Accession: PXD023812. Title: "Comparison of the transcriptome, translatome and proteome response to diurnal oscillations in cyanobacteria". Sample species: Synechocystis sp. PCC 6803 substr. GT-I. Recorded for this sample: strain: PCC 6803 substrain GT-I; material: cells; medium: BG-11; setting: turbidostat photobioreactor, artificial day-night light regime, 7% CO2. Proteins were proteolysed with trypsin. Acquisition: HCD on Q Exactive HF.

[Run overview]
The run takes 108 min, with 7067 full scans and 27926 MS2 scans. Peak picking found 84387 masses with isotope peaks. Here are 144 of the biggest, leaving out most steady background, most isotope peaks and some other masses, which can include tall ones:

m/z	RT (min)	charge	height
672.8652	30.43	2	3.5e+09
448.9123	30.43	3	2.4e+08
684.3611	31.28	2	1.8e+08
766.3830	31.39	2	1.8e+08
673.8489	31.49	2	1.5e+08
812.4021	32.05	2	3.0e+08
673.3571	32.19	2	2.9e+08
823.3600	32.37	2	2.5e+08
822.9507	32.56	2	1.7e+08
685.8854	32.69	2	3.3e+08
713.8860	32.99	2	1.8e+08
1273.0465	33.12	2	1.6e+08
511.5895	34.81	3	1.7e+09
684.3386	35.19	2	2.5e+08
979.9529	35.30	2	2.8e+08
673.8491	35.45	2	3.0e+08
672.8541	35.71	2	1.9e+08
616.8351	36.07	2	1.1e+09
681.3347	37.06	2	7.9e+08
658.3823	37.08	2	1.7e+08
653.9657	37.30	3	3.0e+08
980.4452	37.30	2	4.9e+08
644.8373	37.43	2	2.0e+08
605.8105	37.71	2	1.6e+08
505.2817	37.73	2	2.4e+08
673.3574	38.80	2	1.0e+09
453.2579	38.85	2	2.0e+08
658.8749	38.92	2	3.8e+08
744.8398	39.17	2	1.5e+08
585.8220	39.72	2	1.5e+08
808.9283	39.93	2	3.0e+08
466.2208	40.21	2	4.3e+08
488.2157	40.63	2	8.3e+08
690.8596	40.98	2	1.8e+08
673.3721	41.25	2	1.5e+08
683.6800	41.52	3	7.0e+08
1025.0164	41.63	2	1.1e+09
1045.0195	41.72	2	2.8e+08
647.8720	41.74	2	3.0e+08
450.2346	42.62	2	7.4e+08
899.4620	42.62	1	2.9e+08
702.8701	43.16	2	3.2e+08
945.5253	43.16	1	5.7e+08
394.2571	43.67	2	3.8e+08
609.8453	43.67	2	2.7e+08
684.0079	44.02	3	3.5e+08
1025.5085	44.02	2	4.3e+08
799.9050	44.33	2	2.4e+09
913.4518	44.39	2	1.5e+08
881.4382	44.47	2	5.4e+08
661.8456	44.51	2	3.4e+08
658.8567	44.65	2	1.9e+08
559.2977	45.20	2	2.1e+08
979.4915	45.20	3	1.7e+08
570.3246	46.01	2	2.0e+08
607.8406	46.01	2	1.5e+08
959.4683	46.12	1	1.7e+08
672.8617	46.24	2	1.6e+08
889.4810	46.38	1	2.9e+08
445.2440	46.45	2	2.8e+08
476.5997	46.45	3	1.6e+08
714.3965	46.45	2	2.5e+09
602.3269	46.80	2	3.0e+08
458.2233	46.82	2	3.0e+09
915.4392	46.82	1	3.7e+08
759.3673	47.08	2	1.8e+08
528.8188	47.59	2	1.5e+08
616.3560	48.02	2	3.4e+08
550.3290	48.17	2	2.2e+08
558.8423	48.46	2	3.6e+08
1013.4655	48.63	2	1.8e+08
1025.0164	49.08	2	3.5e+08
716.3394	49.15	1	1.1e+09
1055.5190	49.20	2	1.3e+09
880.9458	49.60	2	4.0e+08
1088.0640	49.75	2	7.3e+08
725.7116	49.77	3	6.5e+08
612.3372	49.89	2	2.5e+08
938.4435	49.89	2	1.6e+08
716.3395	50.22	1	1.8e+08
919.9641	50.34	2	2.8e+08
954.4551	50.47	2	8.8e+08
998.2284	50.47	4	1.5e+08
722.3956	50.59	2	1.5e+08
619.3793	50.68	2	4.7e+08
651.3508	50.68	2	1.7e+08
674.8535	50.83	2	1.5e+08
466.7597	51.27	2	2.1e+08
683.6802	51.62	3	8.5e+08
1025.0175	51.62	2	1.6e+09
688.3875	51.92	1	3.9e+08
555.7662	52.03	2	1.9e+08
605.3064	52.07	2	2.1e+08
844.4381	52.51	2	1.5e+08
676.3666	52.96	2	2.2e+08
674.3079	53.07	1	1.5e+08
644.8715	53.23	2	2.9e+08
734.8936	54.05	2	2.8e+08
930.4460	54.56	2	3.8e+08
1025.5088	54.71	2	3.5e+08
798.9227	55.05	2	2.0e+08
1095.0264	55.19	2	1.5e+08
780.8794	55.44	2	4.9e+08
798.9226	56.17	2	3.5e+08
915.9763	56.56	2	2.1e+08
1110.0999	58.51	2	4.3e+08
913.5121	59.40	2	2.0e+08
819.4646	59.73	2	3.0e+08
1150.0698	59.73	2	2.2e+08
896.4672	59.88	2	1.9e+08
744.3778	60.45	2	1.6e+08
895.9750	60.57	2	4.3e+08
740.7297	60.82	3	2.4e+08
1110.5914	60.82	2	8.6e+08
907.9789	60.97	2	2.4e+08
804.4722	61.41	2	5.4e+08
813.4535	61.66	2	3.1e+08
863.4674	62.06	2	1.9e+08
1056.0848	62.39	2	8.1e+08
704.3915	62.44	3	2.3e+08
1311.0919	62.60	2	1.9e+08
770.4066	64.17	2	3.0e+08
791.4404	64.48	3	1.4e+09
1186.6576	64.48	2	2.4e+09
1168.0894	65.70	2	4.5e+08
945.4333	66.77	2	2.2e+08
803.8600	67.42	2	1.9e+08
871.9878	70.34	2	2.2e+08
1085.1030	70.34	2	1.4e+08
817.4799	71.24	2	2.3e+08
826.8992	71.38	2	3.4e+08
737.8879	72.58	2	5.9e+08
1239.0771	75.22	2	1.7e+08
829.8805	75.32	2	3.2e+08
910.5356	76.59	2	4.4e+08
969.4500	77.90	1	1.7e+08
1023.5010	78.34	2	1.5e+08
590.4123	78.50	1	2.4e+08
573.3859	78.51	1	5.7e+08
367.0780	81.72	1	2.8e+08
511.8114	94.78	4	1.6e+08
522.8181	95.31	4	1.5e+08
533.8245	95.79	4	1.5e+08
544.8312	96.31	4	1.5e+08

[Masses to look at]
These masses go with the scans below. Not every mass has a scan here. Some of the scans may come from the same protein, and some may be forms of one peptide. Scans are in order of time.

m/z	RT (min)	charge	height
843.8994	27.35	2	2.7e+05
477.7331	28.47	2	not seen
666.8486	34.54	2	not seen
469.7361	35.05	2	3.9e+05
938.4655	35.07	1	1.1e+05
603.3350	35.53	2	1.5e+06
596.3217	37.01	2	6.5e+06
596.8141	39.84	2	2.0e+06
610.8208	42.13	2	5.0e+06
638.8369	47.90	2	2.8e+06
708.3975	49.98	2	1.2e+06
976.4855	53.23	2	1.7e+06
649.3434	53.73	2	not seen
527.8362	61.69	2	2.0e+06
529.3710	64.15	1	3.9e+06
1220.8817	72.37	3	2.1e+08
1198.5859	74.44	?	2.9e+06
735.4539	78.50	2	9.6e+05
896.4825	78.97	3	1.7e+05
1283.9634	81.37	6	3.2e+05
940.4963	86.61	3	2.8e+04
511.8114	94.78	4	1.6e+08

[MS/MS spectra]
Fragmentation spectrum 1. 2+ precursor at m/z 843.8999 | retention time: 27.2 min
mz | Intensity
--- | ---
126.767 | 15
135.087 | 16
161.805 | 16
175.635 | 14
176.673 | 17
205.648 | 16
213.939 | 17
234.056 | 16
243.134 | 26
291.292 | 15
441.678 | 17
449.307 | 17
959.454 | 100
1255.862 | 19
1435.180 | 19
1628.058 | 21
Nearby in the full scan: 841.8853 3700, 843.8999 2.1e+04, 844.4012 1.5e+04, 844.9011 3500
Annotated peaks:
959.454 → y9
243.134 → b2
Likeliest peptide: IEQEDINPSQAEASR (confidence 0.60)

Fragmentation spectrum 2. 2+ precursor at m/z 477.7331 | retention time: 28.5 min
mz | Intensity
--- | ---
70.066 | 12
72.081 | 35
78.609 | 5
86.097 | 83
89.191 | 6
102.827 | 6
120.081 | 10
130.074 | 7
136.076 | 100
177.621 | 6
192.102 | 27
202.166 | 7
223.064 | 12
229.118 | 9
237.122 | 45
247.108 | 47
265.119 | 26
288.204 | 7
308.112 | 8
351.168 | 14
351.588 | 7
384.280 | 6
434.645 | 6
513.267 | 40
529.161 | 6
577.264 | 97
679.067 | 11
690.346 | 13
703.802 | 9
Annotated peaks:
351.168 → y3
577.264 → y5
690.346 → y6
265.119 → b2
513.267 → y5-CH4SO
247.108 → b2-H2O
237.122 → a2
70.066 → immonium P
86.097 → immonium L/I
136.076 → immonium Y
Likeliest peptide: YTLPEM[Oxidation]GK (confidence 0.90)

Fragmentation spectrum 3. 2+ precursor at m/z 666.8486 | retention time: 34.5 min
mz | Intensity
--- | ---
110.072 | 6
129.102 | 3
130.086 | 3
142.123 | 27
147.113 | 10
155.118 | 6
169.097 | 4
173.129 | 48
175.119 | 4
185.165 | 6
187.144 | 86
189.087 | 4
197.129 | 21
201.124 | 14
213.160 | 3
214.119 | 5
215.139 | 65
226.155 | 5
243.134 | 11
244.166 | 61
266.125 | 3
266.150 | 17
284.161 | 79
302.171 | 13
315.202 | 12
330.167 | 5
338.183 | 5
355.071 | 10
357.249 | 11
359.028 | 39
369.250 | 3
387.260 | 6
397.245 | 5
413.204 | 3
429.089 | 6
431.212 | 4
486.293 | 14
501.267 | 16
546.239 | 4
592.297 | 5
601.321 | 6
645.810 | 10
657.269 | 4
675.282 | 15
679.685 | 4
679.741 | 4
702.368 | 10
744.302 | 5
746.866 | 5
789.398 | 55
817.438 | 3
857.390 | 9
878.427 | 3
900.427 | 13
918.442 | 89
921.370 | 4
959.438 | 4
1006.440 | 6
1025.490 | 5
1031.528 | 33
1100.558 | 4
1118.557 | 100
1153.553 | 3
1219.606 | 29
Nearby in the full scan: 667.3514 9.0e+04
Annotated peaks:
147.113 → y1
244.166 → y2
357.249 → y3
486.293 → y4
601.321 → y5
702.368 → y6
789.398 → y7
918.442 → y8
1031.528 → y9
1118.557 → y10
1219.606 → y11
215.139 → b2
302.171 → b3
129.102 → y1-H2O
130.086 → y1-NH3
226.155 → y2-H2O
900.427 → y8-H2O
1100.558 → y10-H2O
197.129 → b2-H2O
284.161 → b3-H2O
397.245 → b4-H2O
187.144 → a2
173.129 → int SI-CO
189.087 → int TS
201.124 → int SI
243.134 → int IE
330.167 → int SIE
431.212 → int TSIE
Likeliest peptide: ITSIESTDELPK (confidence 0.99)

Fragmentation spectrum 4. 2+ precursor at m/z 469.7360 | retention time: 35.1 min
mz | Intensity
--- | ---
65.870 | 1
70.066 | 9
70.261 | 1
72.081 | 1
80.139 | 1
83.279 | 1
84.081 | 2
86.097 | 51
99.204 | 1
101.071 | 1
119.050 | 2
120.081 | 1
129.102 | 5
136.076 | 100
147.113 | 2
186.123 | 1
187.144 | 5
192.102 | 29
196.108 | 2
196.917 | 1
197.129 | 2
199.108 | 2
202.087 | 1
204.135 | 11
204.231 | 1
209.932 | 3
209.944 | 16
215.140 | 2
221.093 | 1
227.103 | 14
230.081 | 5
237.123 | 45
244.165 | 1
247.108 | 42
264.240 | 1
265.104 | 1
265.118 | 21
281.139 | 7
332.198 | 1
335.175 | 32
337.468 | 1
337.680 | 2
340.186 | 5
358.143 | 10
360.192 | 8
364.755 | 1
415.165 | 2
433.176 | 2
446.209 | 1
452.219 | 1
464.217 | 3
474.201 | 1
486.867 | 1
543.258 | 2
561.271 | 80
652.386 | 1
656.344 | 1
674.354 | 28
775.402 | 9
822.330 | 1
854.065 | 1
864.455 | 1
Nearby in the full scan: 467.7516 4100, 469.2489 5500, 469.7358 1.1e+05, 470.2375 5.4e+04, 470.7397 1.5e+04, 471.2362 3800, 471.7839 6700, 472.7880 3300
Against scan 2, this peptide measures about 15.99 Da lighter. Shared peaks include scan 2's b2. Moved by the same mass: that scan's y3 to 335.175, y5 to 561.271, y6 to 674.354.
Annotated peaks:
147.113 → y1
204.135 → y2
335.175 → y3
464.217 → y4
561.271 → y5
281.139 → y5²⁺
674.354 → y6
337.680 → y6²⁺
775.402 → y7
265.118 → b2
129.102 → y1-H2O
186.123 → y2-H2O
446.209 → y4-H2O
543.258 → y5-H2O
656.344 → y6-H2O
247.108 → b2-H2O
360.192 → b3-H2O
237.123 → a2
187.144 → int TL-CO
197.129 → int TL-H2O
199.108 → int PE-CO
215.140 → int TL
227.103 → int PE
340.186 → int LPE
358.143 → int PEM
415.165 → int PEMG
70.066 → immonium P
84.081 → immonium K-NH3
86.097 → immonium L/I
136.076 → immonium Y
Likeliest peptide: YTLPEMGK (confidence 0.99)

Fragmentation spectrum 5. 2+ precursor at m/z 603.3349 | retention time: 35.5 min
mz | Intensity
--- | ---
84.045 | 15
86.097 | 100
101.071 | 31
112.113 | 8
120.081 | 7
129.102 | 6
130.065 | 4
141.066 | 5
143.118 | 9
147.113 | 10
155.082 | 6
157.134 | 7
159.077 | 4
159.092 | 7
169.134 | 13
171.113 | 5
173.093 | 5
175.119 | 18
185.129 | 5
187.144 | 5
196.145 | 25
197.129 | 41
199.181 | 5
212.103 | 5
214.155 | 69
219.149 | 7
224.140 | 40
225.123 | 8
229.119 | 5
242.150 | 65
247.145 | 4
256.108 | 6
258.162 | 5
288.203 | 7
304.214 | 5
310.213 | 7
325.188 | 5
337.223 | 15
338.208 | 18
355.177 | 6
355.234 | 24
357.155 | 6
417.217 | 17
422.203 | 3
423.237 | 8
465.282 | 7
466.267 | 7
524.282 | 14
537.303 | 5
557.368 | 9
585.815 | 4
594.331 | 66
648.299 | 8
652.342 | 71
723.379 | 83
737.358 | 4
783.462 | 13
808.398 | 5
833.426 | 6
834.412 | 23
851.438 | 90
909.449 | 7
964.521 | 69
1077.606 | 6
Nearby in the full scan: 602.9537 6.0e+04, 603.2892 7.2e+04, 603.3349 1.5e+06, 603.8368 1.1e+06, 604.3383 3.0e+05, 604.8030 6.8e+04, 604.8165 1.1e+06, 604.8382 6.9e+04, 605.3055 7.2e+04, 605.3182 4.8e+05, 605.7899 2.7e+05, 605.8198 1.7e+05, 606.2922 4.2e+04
Annotated peaks:
175.119 → y1
423.237 → y3
524.282 → y4
652.342 → y6
723.379 → y7
851.438 → y8
964.521 → y9
1077.606 → y10
242.150 → b2
355.234 → b3
833.426 → y8-H2O
834.412 → y8-NH3
417.217 → y8-H2O²⁺
224.140 → b2-H2O
225.123 → b2-NH3
337.223 → b3-H2O
338.208 → b3-NH3
465.282 → b4-H2O
466.267 → b4-NH3
537.303 → b5-NH3
101.071 → a1
214.155 → a2
594.331 → prec-H2O²⁺
155.082 → int AT-H2O
173.093 → int AT
84.045 → immonium Q-NH3
86.097 → immonium L/I
120.081 → immonium F
Likeliest peptide: QLIQAGATTFR (confidence 0.99)

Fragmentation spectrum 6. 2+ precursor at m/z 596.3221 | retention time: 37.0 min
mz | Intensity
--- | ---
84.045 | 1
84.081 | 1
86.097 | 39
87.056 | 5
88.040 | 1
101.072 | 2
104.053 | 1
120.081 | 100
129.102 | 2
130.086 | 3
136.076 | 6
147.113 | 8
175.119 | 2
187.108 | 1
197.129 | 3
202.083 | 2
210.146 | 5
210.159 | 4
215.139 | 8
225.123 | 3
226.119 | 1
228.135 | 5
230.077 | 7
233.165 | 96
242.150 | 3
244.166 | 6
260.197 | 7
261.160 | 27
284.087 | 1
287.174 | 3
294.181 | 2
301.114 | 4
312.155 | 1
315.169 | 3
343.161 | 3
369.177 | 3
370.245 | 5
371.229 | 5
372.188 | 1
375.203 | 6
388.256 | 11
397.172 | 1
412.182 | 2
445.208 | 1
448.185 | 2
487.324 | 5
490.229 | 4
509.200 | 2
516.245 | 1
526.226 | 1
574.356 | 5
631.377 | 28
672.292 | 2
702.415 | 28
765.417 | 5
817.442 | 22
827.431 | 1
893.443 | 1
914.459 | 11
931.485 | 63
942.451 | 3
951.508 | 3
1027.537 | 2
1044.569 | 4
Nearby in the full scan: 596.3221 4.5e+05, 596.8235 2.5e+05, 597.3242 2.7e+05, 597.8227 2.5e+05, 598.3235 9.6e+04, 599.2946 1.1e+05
Annotated peaks:
147.113 → y1
260.197 → y2
388.256 → y3
487.324 → y4
574.356 → y5
631.377 → y6
702.415 → y7
817.442 → y8
931.485 → y9
1044.569 → y10
261.160 → b2
375.203 → b3
490.229 → b4
129.102 → y1-H2O
130.086 → y1-NH3
370.245 → y3-H2O
371.229 → y3-NH3
914.459 → y9-NH3
233.165 → a2
187.108 → int SV
202.083 → int ND-CO
228.135 → int LN
230.077 → int ND
242.150 → int QL
301.114 → int NDA
315.169 → int SVQ
343.161 → int LND
372.188 → int GSVQ
84.045 → immonium Q-NH3
84.081 → immonium K-NH3
86.097 → immonium L/I
87.056 → immonium N
88.040 → immonium D
101.072 → immonium Q
120.081 → immonium F
Likeliest peptide: FLNDAGSVQLK (confidence 0.99)

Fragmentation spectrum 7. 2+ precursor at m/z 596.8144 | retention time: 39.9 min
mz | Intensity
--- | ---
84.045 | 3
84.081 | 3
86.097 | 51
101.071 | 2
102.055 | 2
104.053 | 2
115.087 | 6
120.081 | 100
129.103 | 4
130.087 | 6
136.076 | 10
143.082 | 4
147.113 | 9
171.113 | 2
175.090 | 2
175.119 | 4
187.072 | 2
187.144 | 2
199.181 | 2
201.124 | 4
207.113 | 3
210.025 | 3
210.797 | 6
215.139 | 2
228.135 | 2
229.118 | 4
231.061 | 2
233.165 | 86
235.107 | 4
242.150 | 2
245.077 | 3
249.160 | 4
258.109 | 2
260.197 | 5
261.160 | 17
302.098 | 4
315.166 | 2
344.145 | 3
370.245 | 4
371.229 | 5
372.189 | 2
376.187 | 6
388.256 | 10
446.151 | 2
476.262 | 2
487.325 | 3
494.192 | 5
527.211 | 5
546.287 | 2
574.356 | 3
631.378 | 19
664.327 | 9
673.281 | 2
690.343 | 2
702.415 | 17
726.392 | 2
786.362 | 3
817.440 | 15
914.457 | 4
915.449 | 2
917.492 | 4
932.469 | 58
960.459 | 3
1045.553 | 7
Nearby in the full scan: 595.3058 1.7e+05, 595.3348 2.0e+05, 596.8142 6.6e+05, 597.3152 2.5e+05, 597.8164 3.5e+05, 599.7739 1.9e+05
Against scan 6, the neutral mass is about 0.98 Da heavier. The peaks in common include scan 6's y1, y2, y3, y4, y5, y6, y7 and y8. Shifted by that mass: that scan's b3 to 376.187, y9 to 932.469, y10 to 1045.553.
Annotated peaks:
147.113 → y1
260.197 → y2
388.256 → y3
487.325 → y4
574.356 → y5
631.378 → y6
702.415 → y7
817.440 → y8
932.469 → y9
1045.553 → y10
261.160 → b2
376.187 → b3
129.103 → y1-H2O
130.087 → y1-NH3
370.245 → y3-H2O
371.229 → y3-NH3
914.457 → y9-H2O
915.449 → y9-NH3
233.165 → a2
187.072 → int DA
201.124 → int LN[Deamidated]-CO
228.135 → int VQ
229.118 → int LN[Deamidated]
231.061 → int N[Deamidated]D
242.150 → int QL
302.098 → int N[Deamidated]DA
315.166 → int SVQ
344.145 → int LN[Deamidated]D
372.189 → int GSVQ
84.045 → immonium Q-NH3
84.081 → immonium K-NH3
86.097 → immonium L/I
101.071 → immonium Q
120.081 → immonium F
Likeliest peptide: FLN[Deamidated]DAGSVQLK (confidence 0.99)

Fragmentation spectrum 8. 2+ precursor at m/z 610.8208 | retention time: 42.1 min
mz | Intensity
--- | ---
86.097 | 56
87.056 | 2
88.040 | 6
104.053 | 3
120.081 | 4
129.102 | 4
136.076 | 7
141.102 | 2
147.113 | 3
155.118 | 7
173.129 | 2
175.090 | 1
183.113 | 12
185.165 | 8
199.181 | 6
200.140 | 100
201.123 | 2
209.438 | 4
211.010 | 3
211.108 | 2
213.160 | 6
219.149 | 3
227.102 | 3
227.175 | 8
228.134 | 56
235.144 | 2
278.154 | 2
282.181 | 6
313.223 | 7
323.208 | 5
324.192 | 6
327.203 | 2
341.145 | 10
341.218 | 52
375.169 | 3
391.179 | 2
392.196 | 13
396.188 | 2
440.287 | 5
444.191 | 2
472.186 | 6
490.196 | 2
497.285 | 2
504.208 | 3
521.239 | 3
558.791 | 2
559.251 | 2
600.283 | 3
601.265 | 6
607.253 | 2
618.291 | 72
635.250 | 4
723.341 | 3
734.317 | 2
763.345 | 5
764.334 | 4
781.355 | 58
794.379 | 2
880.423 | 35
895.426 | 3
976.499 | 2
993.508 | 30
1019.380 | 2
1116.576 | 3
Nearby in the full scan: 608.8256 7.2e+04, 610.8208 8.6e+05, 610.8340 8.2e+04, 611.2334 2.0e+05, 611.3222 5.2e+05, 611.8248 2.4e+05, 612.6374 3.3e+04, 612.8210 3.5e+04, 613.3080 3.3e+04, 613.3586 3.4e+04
Annotated peaks:
147.113 → y1
278.154 → y2
392.196 → y3
521.239 → y4
618.291 → y5
781.355 → y6
391.179 → y6²⁺
880.423 → y7
993.508 → y8
228.134 → b2
341.218 → b3
440.287 → b4
129.102 → y1-H2O
375.169 → y3-NH3
504.208 → y4-NH3
600.283 → y5-H2O
601.265 → y5-NH3
763.345 → y6-H2O
764.334 → y6-NH3
211.108 → b2-NH3
323.208 → b3-H2O
324.192 → b3-NH3
87.056 → a1
200.140 → a2
313.223 → a3
185.165 → int LV-CO
199.181 → int LL-CO
213.160 → int LV
227.102 → int PE
227.175 → int LL
341.145 → int PEN
472.186 → int PENM
86.097 → immonium L/I
104.053 → immonium M
136.076 → immonium Y
Likeliest peptide: NLLVYPENMK (confidence 0.99)

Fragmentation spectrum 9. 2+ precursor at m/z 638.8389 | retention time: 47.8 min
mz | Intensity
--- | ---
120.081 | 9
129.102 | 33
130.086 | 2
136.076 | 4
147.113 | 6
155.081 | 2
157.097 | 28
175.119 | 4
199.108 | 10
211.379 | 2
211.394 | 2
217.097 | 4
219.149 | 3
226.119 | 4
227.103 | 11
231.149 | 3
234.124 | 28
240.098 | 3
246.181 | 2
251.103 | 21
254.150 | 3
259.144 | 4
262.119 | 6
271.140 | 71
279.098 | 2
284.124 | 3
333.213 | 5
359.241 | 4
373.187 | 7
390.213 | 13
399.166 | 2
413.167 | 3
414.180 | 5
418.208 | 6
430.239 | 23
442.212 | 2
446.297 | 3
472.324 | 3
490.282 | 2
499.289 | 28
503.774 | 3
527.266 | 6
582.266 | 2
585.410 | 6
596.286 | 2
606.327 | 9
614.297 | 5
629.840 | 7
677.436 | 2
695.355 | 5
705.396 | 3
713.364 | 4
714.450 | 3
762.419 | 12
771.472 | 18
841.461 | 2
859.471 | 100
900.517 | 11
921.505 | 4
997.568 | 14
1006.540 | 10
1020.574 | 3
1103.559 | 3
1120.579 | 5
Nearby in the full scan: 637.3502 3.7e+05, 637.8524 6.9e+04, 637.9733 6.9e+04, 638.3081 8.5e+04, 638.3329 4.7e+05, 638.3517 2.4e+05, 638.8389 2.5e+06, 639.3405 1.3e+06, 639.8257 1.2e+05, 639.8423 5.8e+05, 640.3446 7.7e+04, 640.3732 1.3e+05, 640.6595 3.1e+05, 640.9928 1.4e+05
Annotated peaks:
147.113 → y1
246.181 → y2
333.213 → y3
446.297 → y4
606.327 → y5
705.396 → y6
762.419 → y7
859.471 → y8
430.239 → y8²⁺
1006.540 → y9
503.774 → y9²⁺
1120.579 → y10
157.097 → b2
271.140 → b3
418.208 → b4
130.086 → y1-NH3
841.461 → y8-H2O
1103.559 → y10-NH3
129.102 → a2
390.213 → a4
629.840 → prec-H2O²⁺
155.081 → int PG
234.124 → int NF-CO
254.150 → int PGV
262.119 → int NF
373.187 → int VC[Carbamidomethyl]L
414.180 → int PGVC[Carbamidomethyl]
527.266 → int PGVC[Carbamidomethyl]L
614.297 → int PGVC[Carbamidomethyl]LS
120.081 → immonium F
Likeliest peptide: GVNFPGVC[Carbamidomethyl]LSVK (confidence 0.99)

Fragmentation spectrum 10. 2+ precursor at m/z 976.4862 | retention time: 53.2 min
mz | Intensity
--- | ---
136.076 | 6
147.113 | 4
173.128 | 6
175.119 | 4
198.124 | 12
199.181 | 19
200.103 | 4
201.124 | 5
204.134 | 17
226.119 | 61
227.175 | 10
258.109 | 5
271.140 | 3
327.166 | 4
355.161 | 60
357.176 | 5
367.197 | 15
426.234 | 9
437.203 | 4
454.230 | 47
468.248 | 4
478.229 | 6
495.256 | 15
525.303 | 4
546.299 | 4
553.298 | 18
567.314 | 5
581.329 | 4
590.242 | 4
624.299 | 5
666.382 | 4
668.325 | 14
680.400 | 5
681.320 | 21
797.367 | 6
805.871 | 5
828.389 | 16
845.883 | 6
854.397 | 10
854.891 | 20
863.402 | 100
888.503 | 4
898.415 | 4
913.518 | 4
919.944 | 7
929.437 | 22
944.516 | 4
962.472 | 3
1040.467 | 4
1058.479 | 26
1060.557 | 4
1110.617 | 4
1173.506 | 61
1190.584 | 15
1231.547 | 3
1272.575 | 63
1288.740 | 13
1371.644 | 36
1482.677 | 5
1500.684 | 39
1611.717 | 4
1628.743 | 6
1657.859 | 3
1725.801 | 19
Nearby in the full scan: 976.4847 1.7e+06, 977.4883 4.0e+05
Annotated peaks:
147.113 → y1
204.134 → y2
367.197 → y3
495.256 → y4
624.299 → y5
681.320 → y6
828.389 → y7
929.437 → y8
1058.479 → y9
1173.506 → y10
1272.575 → y11
1371.644 → y12
1500.684 → y13
1628.743 → y14
1725.801 → y15
863.402 → y15²⁺
919.944 → y16²⁺
227.175 → b2
581.329 → b5
680.400 → b6
478.229 → y4-NH3
1040.467 → y9-H2O
1482.677 → y13-H2O
1611.717 → y14-NH3
805.871 → y14-H2O²⁺
854.397 → y15-H2O²⁺
854.891 → y15-NH3²⁺
199.181 → a2
198.124 → int PQ-CO
226.119 → int PQ
258.109 → int QE
355.161 → int PQE
357.176 → int QEV
454.230 → int PQEV
468.248 → int LPQE
553.298 → int PQEVV
668.325 → int PQEVVD
136.076 → immonium Y
Likeliest peptide: ILPQEVVDETFGEQYGK (confidence 0.99)

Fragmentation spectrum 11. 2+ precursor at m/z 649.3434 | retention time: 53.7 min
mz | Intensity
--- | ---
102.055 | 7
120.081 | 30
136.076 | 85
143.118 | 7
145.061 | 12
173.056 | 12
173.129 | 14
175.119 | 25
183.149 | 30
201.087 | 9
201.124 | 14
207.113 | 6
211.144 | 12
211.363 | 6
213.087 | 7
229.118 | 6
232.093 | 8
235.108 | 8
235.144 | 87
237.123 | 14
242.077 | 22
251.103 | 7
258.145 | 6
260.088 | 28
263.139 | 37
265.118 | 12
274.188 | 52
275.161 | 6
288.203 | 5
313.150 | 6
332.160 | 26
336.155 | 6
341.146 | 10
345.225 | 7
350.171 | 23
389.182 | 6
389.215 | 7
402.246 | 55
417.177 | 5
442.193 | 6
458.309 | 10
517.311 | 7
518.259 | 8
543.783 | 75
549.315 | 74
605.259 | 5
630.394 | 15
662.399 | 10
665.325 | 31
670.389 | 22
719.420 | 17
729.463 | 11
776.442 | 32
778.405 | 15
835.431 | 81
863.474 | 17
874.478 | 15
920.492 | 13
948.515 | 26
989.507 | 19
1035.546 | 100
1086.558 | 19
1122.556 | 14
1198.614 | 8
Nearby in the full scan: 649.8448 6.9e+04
Annotated peaks:
175.119 → y1
274.188 → y2
389.215 → y3
518.259 → y4
665.325 → y5
778.405 → y6
835.431 → y7
948.515 → y8
1035.546 → y9
1198.614 → y10
263.139 → b2
350.171 → b3
332.160 → b3-H2O
235.144 → a2
173.129 → int SL-CO
201.124 → int SL
251.103 → int YS
258.145 → int SLG
102.055 → immonium E
120.081 → immonium F
136.076 → immonium Y
Likeliest peptide: VYSLGLFEDVR (confidence 0.99)

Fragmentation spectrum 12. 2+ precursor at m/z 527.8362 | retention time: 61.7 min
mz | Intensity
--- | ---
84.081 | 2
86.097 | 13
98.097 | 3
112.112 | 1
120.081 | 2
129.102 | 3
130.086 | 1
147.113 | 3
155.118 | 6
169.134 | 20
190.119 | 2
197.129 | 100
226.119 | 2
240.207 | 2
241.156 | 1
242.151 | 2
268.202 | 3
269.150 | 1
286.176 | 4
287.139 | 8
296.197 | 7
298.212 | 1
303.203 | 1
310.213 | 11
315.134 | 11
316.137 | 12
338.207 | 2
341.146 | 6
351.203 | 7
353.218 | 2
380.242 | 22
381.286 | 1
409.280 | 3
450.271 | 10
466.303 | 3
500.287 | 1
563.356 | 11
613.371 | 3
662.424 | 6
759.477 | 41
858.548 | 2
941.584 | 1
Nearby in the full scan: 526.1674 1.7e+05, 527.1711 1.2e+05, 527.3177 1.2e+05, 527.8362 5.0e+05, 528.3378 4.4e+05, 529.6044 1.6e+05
Annotated peaks:
147.113 → y1
351.203 → y3
450.271 → y4
563.356 → y5
662.424 → y6
759.477 → y7
380.242 → y7²⁺
858.548 → y8
197.129 → b2
296.197 → b3
129.102 → y1-H2O
130.086 → y1-NH3
112.112 → a1
169.134 → a2
268.202 → a3
310.213 → int PVI
353.218 → int GVPV
409.280 → int VPVI
466.303 → int PVIVG
613.371 → int PVIVGF
84.081 → immonium K-NH3
86.097 → immonium L/I
120.081 → immonium F
Likeliest peptide: [Delta:H(2)C(2)]-LGVPVIVGFK (confidence 0.65)

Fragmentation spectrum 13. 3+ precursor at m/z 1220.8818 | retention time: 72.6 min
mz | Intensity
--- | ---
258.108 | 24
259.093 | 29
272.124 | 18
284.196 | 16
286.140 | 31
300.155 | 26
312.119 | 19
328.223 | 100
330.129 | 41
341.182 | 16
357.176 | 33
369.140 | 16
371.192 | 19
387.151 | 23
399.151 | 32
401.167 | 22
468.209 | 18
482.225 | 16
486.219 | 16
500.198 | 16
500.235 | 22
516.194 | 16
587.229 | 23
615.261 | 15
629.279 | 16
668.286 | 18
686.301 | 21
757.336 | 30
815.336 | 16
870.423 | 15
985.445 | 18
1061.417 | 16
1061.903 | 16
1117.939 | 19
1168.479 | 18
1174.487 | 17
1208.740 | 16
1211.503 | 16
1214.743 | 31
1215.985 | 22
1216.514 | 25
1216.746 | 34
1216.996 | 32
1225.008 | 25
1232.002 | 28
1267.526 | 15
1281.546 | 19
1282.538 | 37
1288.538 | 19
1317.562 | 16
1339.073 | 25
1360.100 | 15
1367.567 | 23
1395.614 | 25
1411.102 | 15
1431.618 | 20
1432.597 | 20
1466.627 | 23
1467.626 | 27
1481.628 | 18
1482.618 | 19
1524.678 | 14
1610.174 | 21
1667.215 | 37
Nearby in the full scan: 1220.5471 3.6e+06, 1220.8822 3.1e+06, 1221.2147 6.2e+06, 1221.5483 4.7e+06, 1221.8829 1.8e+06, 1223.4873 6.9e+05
Annotated peaks: nothing assigned
Likeliest peptide: unknown

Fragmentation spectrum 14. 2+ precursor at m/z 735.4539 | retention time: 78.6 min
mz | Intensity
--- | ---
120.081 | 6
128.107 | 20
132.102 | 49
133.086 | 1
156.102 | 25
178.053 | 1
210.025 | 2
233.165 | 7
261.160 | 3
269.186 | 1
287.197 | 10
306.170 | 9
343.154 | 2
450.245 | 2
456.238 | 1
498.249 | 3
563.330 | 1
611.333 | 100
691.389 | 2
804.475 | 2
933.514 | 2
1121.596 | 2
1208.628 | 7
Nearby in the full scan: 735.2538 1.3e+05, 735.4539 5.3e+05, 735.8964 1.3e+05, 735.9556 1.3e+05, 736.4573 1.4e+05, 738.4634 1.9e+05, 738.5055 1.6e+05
Annotated peaks: nothing assigned
Likeliest peptide: unidentified
Some peaks fit a peptide that may have been co-isolated: FLSSTELQIAFGR, charge 2, m/z 734.89; its peaks: b2 261.160, y4 450.245, y5 563.330, y6 691.389, y7 804.475, y8 933.514, y10 1121.596, y11 1208.628

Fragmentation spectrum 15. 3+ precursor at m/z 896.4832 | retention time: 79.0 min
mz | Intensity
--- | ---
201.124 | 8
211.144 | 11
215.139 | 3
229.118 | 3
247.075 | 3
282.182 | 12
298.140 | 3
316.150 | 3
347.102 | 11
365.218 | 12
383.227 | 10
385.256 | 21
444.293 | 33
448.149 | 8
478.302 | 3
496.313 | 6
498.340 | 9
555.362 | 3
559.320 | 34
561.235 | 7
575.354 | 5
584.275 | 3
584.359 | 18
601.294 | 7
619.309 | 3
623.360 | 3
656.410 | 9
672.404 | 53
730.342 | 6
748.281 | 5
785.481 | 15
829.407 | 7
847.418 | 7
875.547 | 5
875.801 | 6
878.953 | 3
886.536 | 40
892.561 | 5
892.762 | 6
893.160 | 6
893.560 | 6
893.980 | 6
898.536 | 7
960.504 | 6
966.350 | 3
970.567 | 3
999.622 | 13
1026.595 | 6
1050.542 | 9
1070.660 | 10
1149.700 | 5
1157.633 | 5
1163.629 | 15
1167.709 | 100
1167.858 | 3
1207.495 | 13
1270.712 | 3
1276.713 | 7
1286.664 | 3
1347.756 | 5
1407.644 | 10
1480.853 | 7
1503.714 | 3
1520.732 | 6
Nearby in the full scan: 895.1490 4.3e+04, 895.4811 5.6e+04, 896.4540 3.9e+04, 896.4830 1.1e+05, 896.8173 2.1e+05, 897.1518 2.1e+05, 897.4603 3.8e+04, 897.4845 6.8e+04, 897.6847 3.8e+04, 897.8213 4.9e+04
Annotated peaks:
444.293 → y4
559.320 → y5
672.404 → y6
785.481 → y7
886.536 → y8
999.622 → y9
1070.660 → y10
1167.709 → y11
584.359 → y11²⁺
229.118 → b2
316.150 → b3
847.418 → b8
960.504 → b9
1407.644 → b13
1520.732 → b14
1149.700 → y11-H2O
575.354 → y11-H2O²⁺
298.140 → b3-H2O
730.342 → b7-H2O
829.407 → b8-H2O
201.124 → a2
211.144 → int IP
215.139 → int LT
282.182 → int IPA
347.102 → int C[Carbamidomethyl]GE
383.227 → int PALT
448.149 → int TC[Carbamidomethyl]GE
496.313 → int PALTL
Likeliest peptide: EVSLGDFVLTC[Carbamidomethyl]GEIPALTLIN[Deamidated]GVIR (confidence 0.99)

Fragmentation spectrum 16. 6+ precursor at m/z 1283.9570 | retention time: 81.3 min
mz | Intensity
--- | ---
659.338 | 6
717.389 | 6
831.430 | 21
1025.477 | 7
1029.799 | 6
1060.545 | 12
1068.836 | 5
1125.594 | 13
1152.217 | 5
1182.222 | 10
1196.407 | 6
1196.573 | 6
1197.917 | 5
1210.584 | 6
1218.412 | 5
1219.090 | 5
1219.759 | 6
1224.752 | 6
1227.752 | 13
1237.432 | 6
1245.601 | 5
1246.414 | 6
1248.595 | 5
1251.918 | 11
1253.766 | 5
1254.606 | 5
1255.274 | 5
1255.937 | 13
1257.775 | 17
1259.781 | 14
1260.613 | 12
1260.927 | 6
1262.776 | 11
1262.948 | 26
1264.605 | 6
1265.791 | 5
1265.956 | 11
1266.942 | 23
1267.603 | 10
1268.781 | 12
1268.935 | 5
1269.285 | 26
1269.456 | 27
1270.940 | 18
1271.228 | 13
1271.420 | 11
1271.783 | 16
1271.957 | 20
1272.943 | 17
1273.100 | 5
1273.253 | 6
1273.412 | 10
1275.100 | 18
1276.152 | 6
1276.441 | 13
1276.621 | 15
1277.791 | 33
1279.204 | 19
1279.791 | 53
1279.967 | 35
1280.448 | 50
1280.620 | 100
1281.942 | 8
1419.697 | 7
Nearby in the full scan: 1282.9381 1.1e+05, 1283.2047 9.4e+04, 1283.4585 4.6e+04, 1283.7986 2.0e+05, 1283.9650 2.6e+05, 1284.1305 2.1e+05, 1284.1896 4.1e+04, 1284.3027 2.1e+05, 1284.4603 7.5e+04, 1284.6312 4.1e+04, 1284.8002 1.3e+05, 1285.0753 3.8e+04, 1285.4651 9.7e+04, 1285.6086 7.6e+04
Annotated peaks: nothing assigned
Likeliest peptide: no confident match

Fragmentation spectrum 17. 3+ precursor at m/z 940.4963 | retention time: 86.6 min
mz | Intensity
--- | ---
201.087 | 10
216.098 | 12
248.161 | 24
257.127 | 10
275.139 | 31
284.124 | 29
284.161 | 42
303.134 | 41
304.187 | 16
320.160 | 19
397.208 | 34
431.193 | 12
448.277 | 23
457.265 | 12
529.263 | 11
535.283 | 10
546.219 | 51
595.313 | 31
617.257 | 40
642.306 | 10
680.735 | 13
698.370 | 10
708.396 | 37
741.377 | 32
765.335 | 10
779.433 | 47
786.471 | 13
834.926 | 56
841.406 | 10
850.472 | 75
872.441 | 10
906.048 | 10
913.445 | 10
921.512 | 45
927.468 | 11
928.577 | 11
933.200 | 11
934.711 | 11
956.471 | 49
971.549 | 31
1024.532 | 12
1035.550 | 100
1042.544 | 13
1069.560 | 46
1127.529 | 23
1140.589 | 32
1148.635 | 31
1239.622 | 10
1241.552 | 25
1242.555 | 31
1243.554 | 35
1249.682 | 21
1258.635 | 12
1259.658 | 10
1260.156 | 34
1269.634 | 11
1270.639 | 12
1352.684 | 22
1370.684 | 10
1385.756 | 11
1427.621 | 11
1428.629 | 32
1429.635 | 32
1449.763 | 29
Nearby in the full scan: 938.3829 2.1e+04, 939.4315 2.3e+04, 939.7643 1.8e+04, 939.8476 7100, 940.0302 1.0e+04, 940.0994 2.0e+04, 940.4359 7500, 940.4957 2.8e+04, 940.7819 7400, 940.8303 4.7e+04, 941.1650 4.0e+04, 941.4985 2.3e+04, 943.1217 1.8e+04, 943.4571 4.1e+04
Annotated peaks:
248.161 → y2
448.277 → y4
595.313 → y5
708.396 → y6
779.433 → y7
850.472 → y8
921.512 → y9
1035.550 → y10
1148.635 → y11
1249.682 → y12
1449.763 → y14
1259.658 → y25²⁺
698.370 → b7
872.441 → b9
1042.544 → b11
786.471 → y8-CH4SO
971.549 → y10-CH4SO
1385.756 → y14-CH4SO
284.161 → b3-H2O
1024.532 → b11-H2O
1239.622 → b13-H2O
284.124 → int PN[Deamidated]A
397.208 → int IPN[Deamidated]A
Likeliest peptide: TSIPN[Deamidated]AISSAVSQIAETLNAAAIM[Oxidation]SLTK (confidence 0.95)

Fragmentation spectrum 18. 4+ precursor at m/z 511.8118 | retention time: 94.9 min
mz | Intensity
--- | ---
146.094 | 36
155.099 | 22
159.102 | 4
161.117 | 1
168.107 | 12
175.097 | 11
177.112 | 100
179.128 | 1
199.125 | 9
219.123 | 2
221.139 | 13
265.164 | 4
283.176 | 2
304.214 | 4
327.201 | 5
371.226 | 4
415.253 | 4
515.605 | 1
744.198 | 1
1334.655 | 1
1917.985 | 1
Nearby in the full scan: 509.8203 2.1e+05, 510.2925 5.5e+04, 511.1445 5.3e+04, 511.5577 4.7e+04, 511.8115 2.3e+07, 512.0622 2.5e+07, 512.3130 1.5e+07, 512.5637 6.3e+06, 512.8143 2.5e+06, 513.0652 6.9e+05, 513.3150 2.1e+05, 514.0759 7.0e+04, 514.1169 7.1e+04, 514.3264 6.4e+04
Annotated peaks: nothing assigned
Likeliest peptide: unknown

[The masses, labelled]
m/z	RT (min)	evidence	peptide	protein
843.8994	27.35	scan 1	IEQEDINPSQAEASR (uncertain)	pyk2, if the peptide is right
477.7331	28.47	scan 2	YTLPEM[Oxidation]GK	purB
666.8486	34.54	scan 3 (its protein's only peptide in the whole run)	ITSIESTDELPK	mfd (rests on one peptide)
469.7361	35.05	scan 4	YTLPEMGK	purB
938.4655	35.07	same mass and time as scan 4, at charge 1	YTLPEMGK	purB
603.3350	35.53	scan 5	QLIQAGATTFR	pyk2
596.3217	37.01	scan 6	FLNDAGSVQLK	pyk2
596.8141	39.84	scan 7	FLN[Deamidated]DAGSVQLK	pyk2
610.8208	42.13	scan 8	NLLVYPENMK	purB
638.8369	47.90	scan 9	GVNFPGVC[Carbamidomethyl]LSVK	pyk2
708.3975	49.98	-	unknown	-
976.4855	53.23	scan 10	ILPQEVVDETFGEQYGK	IAP75
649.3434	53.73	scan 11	VYSLGLFEDVR	IAP75
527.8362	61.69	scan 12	[Delta:H(2)C(2)]-LGVPVIVGFK (uncertain)	pyk2, if the peptide is right
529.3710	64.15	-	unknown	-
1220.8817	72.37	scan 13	unknown	-
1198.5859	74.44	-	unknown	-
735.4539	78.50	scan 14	unknown	-
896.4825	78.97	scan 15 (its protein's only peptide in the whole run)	EVSLGDFVLTC[Carbamidomethyl]GEIPALTLIN[Deamidated]GVIR	trmD (rests on one peptide)
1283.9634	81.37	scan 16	unknown	-
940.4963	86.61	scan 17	TSIPN[Deamidated]AISSAVSQIAETLNAAAIM[Oxidation]SLTK	pyk2
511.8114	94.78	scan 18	likely a PEG-type polymer or detergent, in a series 44.026 Da apart in neutral mass	-

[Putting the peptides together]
- Scans 2, 4 and 8: 2 peptides of Adenylosuccinate lyase (purB, P74384). These scans cover residues 5-12 and 333-342 of its 431 residues.
- Scans 5, 6, 7, 9 and 17: 4 peptides of Pyruvate kinase 2 (pyk2, P73534). These scans cover residues 28-38, 83-93, 165-176 and 357-384 of its 591 residues. Scans 1 and 12 may belong here too.
- Scans 10 and 11: 2 peptides of Chloroplast import-associated channel IAP75 (IAP75, P73472). These scans cover residues 352-368 and 465-475 of its 861 residues.